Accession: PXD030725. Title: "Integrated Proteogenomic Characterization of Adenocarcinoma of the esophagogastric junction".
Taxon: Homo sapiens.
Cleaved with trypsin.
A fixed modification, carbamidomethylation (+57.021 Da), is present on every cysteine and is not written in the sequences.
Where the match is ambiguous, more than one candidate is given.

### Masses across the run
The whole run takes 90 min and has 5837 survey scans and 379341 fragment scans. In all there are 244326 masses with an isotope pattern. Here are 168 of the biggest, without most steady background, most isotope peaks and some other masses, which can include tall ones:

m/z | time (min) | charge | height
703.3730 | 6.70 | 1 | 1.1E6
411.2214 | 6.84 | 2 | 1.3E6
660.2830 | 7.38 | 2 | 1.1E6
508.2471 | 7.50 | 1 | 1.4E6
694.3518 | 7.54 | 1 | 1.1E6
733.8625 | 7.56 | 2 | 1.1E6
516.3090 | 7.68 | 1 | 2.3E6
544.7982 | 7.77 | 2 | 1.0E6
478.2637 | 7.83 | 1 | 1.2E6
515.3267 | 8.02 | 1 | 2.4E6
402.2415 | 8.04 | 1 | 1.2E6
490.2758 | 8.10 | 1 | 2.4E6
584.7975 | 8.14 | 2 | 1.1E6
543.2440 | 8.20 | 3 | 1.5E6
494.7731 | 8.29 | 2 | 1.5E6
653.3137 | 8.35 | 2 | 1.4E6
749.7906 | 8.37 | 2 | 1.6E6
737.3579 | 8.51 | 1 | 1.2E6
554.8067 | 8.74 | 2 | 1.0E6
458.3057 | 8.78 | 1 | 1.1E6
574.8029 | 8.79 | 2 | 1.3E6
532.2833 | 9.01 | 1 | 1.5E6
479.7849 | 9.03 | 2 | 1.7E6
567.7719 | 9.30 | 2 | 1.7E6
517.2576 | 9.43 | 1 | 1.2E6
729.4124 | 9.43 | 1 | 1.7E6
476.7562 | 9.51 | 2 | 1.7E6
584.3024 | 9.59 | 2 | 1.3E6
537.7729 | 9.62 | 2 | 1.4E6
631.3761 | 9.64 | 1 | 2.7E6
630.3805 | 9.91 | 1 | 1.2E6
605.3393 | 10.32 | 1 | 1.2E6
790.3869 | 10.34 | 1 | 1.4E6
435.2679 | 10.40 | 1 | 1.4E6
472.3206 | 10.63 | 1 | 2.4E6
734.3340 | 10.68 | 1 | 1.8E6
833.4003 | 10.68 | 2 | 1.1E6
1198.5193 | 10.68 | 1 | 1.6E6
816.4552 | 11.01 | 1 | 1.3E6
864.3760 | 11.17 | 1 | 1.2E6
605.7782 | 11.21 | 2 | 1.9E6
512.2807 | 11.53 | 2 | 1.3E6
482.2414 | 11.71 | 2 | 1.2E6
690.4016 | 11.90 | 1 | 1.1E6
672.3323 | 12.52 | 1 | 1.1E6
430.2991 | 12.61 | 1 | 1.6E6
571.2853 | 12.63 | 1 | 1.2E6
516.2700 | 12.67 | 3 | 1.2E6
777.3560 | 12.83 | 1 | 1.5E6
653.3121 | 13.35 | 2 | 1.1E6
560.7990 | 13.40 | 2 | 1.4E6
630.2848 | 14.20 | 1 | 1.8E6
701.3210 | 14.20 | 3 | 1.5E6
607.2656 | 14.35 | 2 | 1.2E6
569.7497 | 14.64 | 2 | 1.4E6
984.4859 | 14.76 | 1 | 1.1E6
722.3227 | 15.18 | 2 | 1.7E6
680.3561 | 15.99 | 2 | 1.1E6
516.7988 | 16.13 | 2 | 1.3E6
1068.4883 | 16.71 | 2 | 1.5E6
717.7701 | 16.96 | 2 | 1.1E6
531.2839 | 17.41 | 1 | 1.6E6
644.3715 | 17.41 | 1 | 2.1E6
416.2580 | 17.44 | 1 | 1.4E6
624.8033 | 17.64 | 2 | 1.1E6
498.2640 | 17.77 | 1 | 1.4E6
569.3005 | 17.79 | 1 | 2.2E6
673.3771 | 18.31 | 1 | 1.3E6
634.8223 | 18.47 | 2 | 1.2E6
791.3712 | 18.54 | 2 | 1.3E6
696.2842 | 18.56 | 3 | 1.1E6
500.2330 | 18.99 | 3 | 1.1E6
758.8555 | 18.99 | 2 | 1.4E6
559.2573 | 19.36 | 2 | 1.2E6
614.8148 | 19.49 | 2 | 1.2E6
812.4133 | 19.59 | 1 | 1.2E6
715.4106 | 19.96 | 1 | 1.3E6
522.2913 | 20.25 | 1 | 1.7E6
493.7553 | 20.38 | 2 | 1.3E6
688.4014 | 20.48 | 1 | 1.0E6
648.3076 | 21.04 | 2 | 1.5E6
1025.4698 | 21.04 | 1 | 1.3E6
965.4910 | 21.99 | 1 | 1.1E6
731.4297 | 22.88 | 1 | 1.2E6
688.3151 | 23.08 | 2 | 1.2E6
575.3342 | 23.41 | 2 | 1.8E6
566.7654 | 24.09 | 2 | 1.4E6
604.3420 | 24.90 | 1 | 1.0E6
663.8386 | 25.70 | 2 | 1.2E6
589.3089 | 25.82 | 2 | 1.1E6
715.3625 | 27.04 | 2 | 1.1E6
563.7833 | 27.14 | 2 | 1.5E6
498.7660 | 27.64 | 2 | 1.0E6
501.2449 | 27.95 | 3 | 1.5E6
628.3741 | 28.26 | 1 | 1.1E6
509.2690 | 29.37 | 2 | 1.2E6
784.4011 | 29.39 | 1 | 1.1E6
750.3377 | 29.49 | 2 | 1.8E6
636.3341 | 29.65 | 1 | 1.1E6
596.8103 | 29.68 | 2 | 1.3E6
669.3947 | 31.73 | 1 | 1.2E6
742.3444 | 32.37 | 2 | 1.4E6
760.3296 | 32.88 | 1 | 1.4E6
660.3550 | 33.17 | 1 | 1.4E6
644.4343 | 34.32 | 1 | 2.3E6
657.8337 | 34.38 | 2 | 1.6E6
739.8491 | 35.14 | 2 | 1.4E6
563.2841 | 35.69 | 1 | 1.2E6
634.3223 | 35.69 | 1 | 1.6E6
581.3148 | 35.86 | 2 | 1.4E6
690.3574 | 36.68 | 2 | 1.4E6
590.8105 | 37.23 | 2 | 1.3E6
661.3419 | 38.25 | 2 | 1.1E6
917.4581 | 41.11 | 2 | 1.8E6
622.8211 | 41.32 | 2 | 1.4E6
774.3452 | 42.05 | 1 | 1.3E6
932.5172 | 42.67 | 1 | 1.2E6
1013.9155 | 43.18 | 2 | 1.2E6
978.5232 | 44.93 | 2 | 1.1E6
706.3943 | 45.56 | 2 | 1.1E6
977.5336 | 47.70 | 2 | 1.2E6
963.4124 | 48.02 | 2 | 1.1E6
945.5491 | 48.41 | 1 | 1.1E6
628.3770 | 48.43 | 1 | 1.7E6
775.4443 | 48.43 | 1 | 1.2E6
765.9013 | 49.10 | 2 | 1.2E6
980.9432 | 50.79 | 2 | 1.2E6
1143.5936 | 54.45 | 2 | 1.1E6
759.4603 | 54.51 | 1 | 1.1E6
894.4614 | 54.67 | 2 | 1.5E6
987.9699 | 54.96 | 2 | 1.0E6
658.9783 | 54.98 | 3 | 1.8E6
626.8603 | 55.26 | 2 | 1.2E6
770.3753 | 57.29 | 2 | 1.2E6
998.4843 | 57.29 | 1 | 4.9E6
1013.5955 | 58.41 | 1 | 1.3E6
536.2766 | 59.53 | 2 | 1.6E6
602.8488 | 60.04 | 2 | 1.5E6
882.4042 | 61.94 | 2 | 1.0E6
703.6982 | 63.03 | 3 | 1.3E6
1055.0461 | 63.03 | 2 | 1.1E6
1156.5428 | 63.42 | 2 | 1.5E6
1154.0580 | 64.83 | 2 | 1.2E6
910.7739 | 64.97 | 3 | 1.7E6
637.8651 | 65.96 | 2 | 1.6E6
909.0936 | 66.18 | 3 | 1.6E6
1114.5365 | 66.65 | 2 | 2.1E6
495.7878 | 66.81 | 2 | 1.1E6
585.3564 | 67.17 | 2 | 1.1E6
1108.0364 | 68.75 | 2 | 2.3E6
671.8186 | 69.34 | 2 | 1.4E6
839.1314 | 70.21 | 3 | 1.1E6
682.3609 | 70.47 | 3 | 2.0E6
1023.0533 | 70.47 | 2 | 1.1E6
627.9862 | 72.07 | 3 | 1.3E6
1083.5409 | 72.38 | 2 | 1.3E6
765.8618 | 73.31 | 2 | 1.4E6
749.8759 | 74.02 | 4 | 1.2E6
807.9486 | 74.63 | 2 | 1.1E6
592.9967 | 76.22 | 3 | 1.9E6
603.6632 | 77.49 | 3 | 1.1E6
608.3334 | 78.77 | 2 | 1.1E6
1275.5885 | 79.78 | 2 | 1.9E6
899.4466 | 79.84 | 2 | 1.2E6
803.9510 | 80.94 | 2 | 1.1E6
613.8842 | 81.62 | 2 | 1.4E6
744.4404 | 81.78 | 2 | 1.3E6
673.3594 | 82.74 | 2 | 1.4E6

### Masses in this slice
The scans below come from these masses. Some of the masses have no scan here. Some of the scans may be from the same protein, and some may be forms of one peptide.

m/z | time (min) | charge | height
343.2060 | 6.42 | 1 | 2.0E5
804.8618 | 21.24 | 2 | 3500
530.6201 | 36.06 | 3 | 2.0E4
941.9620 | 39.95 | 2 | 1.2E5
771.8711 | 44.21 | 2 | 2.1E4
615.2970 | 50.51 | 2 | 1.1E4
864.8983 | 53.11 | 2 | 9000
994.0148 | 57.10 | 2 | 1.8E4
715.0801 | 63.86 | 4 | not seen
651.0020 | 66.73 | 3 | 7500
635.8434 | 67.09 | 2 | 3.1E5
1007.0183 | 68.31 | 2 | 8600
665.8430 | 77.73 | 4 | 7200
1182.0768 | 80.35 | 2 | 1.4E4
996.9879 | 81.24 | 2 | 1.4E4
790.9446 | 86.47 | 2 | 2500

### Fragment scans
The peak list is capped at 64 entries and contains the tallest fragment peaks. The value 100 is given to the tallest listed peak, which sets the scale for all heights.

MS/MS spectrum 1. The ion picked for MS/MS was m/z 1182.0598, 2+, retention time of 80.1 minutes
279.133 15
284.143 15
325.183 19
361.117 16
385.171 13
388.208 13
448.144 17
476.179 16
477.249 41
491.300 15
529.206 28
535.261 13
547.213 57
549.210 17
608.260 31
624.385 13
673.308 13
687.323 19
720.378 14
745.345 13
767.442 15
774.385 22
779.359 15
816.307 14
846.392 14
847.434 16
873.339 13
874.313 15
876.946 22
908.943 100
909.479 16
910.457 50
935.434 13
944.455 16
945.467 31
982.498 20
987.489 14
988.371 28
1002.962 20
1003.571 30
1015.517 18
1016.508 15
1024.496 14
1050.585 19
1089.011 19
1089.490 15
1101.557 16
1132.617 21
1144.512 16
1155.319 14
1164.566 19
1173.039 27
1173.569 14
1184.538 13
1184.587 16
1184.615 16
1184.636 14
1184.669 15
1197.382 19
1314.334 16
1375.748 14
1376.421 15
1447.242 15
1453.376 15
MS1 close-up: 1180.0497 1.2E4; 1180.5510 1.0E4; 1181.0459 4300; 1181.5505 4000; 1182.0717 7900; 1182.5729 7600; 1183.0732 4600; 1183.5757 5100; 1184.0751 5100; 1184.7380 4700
Labelled peaks:
477.249 → y4
720.378 → y7 +SGV
1003.571 → y10 +GLL
1375.748 → y13 +PFQ
774.385 → y15²⁺ +GD
908.943 → y18²⁺ +PGD
944.455 → y19²⁺ +A
1089.011 → y21²⁺ +CE
476.179 → b4
547.213 → b5 +A
816.307 → b8 +PGD
873.339 → b9 +G
988.371 → b10 +D
529.206 → b5-H2O
1173.039 → precursor-H2O²⁺
361.117 → CEA internal
Best candidate: VSCEAPGDGDPFQGLLSGVAQMK (confidence 90%)

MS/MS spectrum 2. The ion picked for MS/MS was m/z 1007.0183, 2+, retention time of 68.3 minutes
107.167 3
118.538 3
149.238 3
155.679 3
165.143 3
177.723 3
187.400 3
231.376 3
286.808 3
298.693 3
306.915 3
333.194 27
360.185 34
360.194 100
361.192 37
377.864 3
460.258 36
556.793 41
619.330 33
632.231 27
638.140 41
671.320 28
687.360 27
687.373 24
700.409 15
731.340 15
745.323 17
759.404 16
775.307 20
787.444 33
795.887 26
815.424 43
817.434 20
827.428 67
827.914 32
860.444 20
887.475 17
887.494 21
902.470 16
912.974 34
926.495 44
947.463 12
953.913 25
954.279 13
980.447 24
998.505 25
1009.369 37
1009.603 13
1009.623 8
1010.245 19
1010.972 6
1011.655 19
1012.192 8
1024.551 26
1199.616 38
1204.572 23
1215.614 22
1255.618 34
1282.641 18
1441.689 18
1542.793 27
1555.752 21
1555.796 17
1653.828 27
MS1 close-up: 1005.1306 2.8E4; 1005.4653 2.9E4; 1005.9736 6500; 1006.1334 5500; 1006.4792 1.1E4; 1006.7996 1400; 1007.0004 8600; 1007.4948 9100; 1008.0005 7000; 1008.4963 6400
Labelled peaks:
887.494 → y7
1024.551 → y8 +H
1255.618 → y11 +GSS
1441.689 → y13 +DA
1653.828 → y15 +VL
827.428 → y15²⁺
360.194 → b3 +(+26)-YGI
687.373 → b6 +VLD
815.424 → b8 +AG
902.470 → b9 +S
795.887 → b15²⁺
998.505 → precursor-NH3²⁺
Best candidate: (+26)-YGIVLDAGSSHTSLYIYK (confidence 85%)

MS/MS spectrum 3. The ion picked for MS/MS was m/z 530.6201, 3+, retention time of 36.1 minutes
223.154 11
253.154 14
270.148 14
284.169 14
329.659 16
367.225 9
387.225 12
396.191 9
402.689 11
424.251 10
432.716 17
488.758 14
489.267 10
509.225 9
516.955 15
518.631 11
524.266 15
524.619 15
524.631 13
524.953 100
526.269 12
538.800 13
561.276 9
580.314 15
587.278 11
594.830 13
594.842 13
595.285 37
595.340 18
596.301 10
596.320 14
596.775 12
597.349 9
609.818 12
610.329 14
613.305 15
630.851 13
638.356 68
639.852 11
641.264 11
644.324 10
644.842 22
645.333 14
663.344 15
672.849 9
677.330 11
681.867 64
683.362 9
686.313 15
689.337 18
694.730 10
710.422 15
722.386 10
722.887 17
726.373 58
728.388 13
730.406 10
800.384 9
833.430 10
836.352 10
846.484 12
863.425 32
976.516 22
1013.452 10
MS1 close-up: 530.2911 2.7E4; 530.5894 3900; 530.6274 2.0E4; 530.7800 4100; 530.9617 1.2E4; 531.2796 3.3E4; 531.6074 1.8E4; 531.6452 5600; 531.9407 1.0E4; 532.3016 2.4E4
Labelled peaks:
284.169 → y2 +HK
613.305 → y5 +EEA
726.373 → y6 +I
863.425 → y7 +H
976.516 → y8 +L
488.758 → y8²⁺
594.842 → y10²⁺ +LV
638.356 → y11²⁺ +S
681.867 → y12²⁺ +S
722.386 → b13²⁺
595.285 → y5-H2O
722.887 → y13-NH3²⁺
710.422 → b7-NH3
846.484 → b8-H2O
609.818 → b11-NH3²⁺
644.842 → b12-H2O²⁺
645.333 → b12-NH3²⁺
524.619 → precursor-H2O³⁺
524.953 → precursor-NH3³⁺
595.340 → y10²⁺ 13C
Best candidate: QVSSLVLHIEEAHK (confidence 99%)

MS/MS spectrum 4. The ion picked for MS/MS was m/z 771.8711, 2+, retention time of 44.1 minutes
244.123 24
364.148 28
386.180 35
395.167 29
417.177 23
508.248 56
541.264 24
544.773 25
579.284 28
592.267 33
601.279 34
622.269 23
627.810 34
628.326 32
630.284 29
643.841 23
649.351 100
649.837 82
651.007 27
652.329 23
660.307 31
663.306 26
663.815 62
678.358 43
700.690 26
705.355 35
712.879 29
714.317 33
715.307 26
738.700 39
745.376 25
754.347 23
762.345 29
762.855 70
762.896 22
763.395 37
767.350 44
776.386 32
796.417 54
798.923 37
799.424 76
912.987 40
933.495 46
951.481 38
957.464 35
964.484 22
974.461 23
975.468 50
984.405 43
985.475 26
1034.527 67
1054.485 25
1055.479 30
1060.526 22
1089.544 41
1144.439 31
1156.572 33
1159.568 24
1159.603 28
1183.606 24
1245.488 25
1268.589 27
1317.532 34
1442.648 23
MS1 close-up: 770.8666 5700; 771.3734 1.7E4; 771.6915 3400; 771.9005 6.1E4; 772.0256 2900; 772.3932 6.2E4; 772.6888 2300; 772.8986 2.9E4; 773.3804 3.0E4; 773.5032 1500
Labelled peaks: none
Best candidate: no confident match
Some peaks fit a peptide that may have been co-isolated: GEAHLAVNDFELAR (2+), giving b4 395.167, b5 508.248, b6 579.284, b7 678.358, y9 1034.527

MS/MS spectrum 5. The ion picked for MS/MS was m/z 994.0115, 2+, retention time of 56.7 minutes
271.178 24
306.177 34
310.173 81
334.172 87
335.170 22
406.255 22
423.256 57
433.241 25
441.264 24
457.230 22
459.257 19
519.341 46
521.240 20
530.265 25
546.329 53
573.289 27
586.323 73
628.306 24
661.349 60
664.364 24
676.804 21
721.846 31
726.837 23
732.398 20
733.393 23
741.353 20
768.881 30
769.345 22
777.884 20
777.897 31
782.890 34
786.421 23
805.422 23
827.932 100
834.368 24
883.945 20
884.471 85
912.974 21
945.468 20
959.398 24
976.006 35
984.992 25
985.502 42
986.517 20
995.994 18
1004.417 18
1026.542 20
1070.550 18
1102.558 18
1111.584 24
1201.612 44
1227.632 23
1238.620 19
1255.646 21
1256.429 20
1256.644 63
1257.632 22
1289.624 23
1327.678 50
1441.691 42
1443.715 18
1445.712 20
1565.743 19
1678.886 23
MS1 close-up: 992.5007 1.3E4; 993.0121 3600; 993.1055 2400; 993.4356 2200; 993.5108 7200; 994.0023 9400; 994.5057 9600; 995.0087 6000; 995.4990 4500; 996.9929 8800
Relative to scan 2, this peptide measures about 26.01 Da lighter. Recurring here: that scan's y11 and y13. Moved by the same mass, divided by the ion's charge: scan 2's b3 to 334.172, b6 to 661.349, b15²⁺ to 782.890.
Labelled peaks:
310.173 → y2 +YK
423.256 → y3 +I
586.323 → y4 +Y
1111.584 → y9
1255.646 → y11 +GS
1441.691 → y13 +DA
777.897 → y14²⁺ +L
334.172 → b3 +YGI
433.241 → b4 +V
546.329 → b5 +L
661.349 → b6 +D
732.398 → b7 +A
782.890 → b15²⁺
1238.620 → y11-NH3
768.881 → y14-H2O²⁺
945.468 → b10-H2O
306.177 → a3
984.992 → precursor-H2O²⁺
985.502 → precursor-NH3²⁺
Best candidate: YGIVLDAGSSHTSLYIYK (confidence 99%)

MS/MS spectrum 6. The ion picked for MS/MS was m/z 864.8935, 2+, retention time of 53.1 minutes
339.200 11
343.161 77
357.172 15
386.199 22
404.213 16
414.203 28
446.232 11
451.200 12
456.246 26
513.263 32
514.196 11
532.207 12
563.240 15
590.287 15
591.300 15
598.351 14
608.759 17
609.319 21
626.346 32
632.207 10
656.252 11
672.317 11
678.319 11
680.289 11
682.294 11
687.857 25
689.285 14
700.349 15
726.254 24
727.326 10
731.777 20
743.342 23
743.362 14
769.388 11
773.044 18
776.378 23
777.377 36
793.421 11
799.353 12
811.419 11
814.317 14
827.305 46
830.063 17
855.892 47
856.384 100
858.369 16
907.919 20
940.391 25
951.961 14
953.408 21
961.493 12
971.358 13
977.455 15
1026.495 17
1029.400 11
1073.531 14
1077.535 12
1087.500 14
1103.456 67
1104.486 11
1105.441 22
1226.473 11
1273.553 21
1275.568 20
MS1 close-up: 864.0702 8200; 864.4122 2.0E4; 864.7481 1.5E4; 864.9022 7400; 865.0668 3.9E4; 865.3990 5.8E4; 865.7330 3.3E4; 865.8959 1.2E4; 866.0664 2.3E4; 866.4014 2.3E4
Labelled peaks:
451.200 → y3 +M(ox)ER
726.254 → y5 +DC
827.305 → y6 +T
940.391 → y7 +L
1103.456 → y8 +Y
608.759 → y9²⁺ +I
1273.553 → y10 +G
343.161 → b3 +VNE
456.246 → b4 +I
513.263 → b5 +G
626.346 → b6 +I
609.319 → b6-NH3
855.892 → precursor-H2O²⁺
856.384 → precursor-NH3²⁺
Best candidate: VNEIGIYLTDCM(ox)ER (confidence 99%)

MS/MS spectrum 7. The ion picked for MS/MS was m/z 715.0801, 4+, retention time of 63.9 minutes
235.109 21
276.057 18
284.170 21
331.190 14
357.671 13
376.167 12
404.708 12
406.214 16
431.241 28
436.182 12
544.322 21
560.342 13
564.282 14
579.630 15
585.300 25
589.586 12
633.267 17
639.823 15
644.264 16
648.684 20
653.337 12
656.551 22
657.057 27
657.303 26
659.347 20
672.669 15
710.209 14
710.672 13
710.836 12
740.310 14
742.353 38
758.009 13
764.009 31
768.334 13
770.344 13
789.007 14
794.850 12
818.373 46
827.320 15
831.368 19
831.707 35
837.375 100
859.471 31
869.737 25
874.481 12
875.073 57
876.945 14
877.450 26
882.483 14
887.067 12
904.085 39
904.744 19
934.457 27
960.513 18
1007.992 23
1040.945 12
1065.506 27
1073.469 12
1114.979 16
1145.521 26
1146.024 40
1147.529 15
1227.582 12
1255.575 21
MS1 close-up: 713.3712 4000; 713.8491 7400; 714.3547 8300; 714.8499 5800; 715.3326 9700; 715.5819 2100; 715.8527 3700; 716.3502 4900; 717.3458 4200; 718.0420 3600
Labelled peaks:
284.170 → y2 +HK
431.241 → y3 +F
544.322 → y4 +I
659.347 → y5 +D
859.471 → y7 +TV
960.513 → y8 +T
742.353 → y12²⁺
876.945 → y14²⁺ +LR
934.457 → y15²⁺ +D
1007.992 → y16²⁺ +F
1065.506 → y17²⁺ +D
710.672 → y17³⁺
1145.521 → y18²⁺ +C
764.009 → y18³⁺
818.373 → y19³⁺ +Y
1255.575 → y20²⁺ +G
837.375 → y20³⁺
875.073 → y21³⁺ +L
656.551 → y21⁴⁺
904.085 → y22³⁺ +S
235.109 → b2 +FS
633.267 → b15³⁺
710.836 → precursor-NH3⁴⁺
877.450 → y14²⁺ 13C
1146.024 → y18²⁺ 13C
Best candidate: FSLGYCDFDLRPCHETTVDIFHK (confidence 99%)

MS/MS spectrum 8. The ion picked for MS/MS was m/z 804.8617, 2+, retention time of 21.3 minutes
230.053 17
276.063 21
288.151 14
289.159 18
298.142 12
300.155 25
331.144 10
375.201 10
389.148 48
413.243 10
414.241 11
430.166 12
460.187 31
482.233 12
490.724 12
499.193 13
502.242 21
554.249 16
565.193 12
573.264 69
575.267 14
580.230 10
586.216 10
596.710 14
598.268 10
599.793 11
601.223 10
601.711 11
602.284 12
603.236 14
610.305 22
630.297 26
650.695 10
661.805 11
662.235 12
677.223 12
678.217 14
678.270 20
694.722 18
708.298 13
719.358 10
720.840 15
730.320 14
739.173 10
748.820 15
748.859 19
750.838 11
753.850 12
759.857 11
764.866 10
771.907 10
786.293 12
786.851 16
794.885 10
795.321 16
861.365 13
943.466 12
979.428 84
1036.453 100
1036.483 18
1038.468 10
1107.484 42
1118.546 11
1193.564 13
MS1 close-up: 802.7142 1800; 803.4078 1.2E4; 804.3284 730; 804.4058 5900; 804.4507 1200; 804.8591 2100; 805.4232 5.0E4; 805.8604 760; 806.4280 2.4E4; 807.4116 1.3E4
Labelled peaks:
979.428 → y9
1036.453 → y10 +G
1107.484 → y11 +A
554.249 → y11²⁺
389.148 → b3 +LCD
502.242 → b4 +L
573.264 → b5 +A
630.297 → b6 +G
602.284 → y12-NH3²⁺
300.155 → DLA internal
460.187 → CDLA internal
Best candidate: LCDLAGPSSTESESR (confidence 90%)

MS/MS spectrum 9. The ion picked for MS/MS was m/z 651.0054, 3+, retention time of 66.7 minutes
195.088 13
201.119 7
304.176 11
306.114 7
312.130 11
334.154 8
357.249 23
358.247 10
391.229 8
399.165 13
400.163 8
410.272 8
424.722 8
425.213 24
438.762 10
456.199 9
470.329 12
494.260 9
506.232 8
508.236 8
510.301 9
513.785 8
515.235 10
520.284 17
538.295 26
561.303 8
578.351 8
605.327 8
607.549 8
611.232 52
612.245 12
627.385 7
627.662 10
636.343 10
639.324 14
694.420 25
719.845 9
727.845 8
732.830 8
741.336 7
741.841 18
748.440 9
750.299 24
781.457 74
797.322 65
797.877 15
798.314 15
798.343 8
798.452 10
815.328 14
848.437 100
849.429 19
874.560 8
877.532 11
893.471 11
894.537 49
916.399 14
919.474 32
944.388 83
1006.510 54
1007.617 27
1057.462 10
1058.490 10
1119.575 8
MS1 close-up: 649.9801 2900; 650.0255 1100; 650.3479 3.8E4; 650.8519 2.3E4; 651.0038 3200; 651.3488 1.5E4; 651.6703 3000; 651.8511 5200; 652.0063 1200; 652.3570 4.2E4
Labelled peaks:
357.249 → y3 +PLK
470.329 → y4 +I
694.420 → y6 +SH
781.457 → y7 +S
391.229 → y7²⁺
894.537 → y8 +L
1007.617 → y9 +L
195.088 → b2 +GH
611.232 → b6
797.322 → b7 +W
399.165 → b7²⁺
944.388 → b8 +F
1057.462 → b9 +L
741.336 → b13²⁺
797.877 → b14²⁺ +I
438.762 → y8-H2O²⁺
312.130 → SSH internal
334.154 → WF internal
425.213 → LSSH internal
Best candidate: GHATDEWFLLSSHIPLK (confidence 99%)

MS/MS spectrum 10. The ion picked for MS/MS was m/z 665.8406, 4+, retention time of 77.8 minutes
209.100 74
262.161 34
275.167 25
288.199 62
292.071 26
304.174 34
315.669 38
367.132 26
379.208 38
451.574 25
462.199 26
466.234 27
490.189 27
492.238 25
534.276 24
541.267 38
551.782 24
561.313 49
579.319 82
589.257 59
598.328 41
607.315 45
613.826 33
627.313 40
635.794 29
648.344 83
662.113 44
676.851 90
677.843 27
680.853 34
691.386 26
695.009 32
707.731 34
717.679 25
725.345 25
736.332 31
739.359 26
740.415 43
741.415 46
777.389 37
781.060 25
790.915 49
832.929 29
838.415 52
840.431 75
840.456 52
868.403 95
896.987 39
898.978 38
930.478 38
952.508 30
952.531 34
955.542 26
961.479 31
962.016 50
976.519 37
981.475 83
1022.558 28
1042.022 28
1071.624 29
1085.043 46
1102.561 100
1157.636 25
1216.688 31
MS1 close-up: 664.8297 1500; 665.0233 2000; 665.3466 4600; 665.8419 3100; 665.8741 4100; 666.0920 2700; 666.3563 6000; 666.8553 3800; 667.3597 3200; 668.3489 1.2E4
Labelled peaks:
288.199 → y2 +IR
627.313 → y5 +HSD
740.415 → y6 +L
1102.561 → y9 +QSF
551.782 → y9²⁺
676.851 → y11²⁺ +HI
451.574 → y11³⁺
790.915 → y13²⁺ +VE
840.456 → y14²⁺ +V
896.987 → y15²⁺ +L
598.328 → y15³⁺
1085.043 → y18²⁺ +SCE
209.100 → b2 +HA
379.208 → b4 +IG
579.319 → b6 +LS
739.359 → b7 +C
868.403 → b8 +E
981.475 → b9 +L
952.508 → y16-H2O²⁺
304.174 → b3-H2O
561.313 → b6-H2O
Best candidate: HAIGLSCELVVEHIQSFLHSDIR (confidence 99%)

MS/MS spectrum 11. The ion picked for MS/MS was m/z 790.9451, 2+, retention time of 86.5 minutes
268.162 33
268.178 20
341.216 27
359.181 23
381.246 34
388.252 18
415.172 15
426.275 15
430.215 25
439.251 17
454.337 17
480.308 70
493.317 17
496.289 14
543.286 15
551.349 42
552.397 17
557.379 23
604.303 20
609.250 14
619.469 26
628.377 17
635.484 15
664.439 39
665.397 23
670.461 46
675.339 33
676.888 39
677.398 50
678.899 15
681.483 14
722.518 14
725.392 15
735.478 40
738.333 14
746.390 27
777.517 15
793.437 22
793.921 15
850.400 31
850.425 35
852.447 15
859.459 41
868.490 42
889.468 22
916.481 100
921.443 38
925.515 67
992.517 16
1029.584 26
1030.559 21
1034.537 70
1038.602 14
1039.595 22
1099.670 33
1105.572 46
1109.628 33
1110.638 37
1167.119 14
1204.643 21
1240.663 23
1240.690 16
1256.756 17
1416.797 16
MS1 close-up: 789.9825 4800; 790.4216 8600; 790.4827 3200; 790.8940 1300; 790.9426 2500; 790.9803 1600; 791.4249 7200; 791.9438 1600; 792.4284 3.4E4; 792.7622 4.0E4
Labelled peaks:
388.252 → y3 +QLK
868.490 → y7
925.515 → y8 +G
1038.602 → y9 +L
1109.628 → y10 +A
1240.663 → y11 +M
341.216 → b3 +LNL
543.286 → b5 +MA
1030.559 → b10
1110.638 → y10 13C
Best candidate: LNLMALGGFLYQLK (confidence 99%)
Further peaks fit a co-eluting peptide: LLPLLLGLAAGSDLGR (2+), giving y6 604.303, y7 675.339, y9 859.459, y10 916.481

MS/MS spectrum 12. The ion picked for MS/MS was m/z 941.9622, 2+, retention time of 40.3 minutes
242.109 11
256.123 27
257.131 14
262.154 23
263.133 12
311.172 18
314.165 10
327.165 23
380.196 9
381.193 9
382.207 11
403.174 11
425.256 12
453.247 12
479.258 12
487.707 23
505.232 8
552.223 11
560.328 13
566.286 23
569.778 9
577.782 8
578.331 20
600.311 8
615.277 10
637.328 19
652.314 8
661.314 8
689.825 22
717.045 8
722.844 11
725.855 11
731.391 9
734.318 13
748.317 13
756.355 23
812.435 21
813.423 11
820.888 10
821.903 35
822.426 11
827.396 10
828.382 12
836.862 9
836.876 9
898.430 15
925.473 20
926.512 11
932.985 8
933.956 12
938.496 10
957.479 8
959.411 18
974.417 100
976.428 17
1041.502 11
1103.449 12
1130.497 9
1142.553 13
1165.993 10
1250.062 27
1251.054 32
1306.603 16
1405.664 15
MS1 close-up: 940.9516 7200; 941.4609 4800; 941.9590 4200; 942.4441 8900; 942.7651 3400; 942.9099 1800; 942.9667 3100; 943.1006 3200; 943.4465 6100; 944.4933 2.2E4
Labelled peaks:
734.318 → y6
1142.553 → y10
820.888 → y14²⁺
380.196 → b3 +ELH
479.258 → b4 +V
578.331 → b5 +V
812.435 → b7 +YA
560.328 → b5-H2O
Best candidate: ELHVVYALSHVCGQDR (confidence 90%)

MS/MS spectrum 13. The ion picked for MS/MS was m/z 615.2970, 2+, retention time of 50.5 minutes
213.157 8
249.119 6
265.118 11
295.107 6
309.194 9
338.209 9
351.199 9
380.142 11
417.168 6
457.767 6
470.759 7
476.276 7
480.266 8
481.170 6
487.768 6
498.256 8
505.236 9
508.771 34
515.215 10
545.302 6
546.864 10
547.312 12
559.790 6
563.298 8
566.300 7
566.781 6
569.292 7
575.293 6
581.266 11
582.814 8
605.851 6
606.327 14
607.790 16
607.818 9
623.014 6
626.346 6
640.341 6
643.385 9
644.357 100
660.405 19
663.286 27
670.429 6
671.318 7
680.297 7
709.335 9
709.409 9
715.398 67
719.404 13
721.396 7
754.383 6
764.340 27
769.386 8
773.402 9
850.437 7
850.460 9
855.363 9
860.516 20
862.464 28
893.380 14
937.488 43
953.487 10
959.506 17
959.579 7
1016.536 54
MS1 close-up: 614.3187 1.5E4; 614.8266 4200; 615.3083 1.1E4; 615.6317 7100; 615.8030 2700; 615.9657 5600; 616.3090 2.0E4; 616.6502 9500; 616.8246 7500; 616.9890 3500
Labelled peaks:
606.327 → y5
719.404 → y6 +I
850.460 → y7 +M
937.488 → y8 +S
380.142 → b3 +YES
351.199 → y6-H2O²⁺
265.118 → a2
Best candidate: YESMINTMLK (confidence 90%)

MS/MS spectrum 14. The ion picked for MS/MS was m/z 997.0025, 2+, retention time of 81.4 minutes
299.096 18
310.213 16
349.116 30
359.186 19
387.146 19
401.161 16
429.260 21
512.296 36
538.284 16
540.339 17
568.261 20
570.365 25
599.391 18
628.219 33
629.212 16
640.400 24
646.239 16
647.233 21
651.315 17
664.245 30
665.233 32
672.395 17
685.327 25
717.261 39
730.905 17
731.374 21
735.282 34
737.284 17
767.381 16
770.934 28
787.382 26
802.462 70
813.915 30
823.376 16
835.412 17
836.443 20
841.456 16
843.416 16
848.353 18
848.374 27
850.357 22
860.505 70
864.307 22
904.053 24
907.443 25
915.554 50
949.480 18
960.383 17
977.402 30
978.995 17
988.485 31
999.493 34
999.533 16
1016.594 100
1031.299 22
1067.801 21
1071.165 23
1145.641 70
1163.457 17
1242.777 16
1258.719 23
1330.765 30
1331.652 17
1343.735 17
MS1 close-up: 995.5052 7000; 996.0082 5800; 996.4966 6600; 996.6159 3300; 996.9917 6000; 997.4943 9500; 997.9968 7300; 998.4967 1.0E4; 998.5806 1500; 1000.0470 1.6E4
Labelled peaks:
802.462 → y8
915.554 → y9 +L
1016.594 → y10 +T
1145.641 → y11 +E
1258.719 → y12 +L
664.245 → b5
735.282 → b6 +A
848.353 → b7 +L
977.402 → b8 +E
646.239 → b5-H2O
717.261 → b6-H2O
349.116 → a3
988.485 → precursor-NH3²⁺
Best candidate: ESCTWALETLGGLDTIVK (confidence 90%)

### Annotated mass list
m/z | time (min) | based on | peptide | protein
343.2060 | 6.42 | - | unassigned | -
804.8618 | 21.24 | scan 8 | LCDLAGPSSTESESR | ARFGEF3
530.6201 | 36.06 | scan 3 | QVSSLVLHIEEAHK | RASA1
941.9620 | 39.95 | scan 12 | ELHVVYALSHVCGQDR | RASA1
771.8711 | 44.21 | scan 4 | unassigned | -
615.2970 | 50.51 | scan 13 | YESMINTMLK | ARFGEF3
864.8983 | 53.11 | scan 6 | VNEIGIYLTDCM(ox)ER | ENTPD1
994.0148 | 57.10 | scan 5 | YGIVLDAGSSHTSLYIYK | ENTPD1
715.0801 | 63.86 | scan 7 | FSLGYCDFDLRPCHETTVDIFHK | MITD1
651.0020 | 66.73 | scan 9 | GHATDEWFLLSSHIPLK | RASA1
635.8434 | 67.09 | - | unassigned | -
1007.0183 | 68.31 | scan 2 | (+26)-YGIVLDAGSSHTSLYIYK | ENTPD1
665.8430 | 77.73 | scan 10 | HAIGLSCELVVEHIQSFLHSDIR | ARFGEF3
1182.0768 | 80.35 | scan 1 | VSCEAPGDGDPFQGLLSGVAQMK | GON7
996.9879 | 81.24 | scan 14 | ESCTWALETLGGLDTIVK | ARFGEF3
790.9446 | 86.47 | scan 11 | LNLMALGGFLYQLK | ARFGEF3

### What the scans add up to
- Scans 2, 5 and 6: 2 peptides of Ectonucleoside triphosphate diphosphohydrolase 1 (ENTPD1, P49961). These scans cover residues 49-66 and 98-111 of its 510 residues.
- Scans 3, 9 and 12: 3 peptides of Ras GTPase-activating protein 1 (RASA1, P20936). These scans cover residues 592-605, 683-699 and 734-749 of its 1047 residues.
- Scans 8, 10, 11, 13 and 14: 5 peptides of Brefeldin A-inhibited guanine nucleotide-exchange protein 3 (ARFGEF3, Q5TH69). These scans cover residues 22-39, 376-390, 1132-1145 and 1531-1563 of its 2177 residues.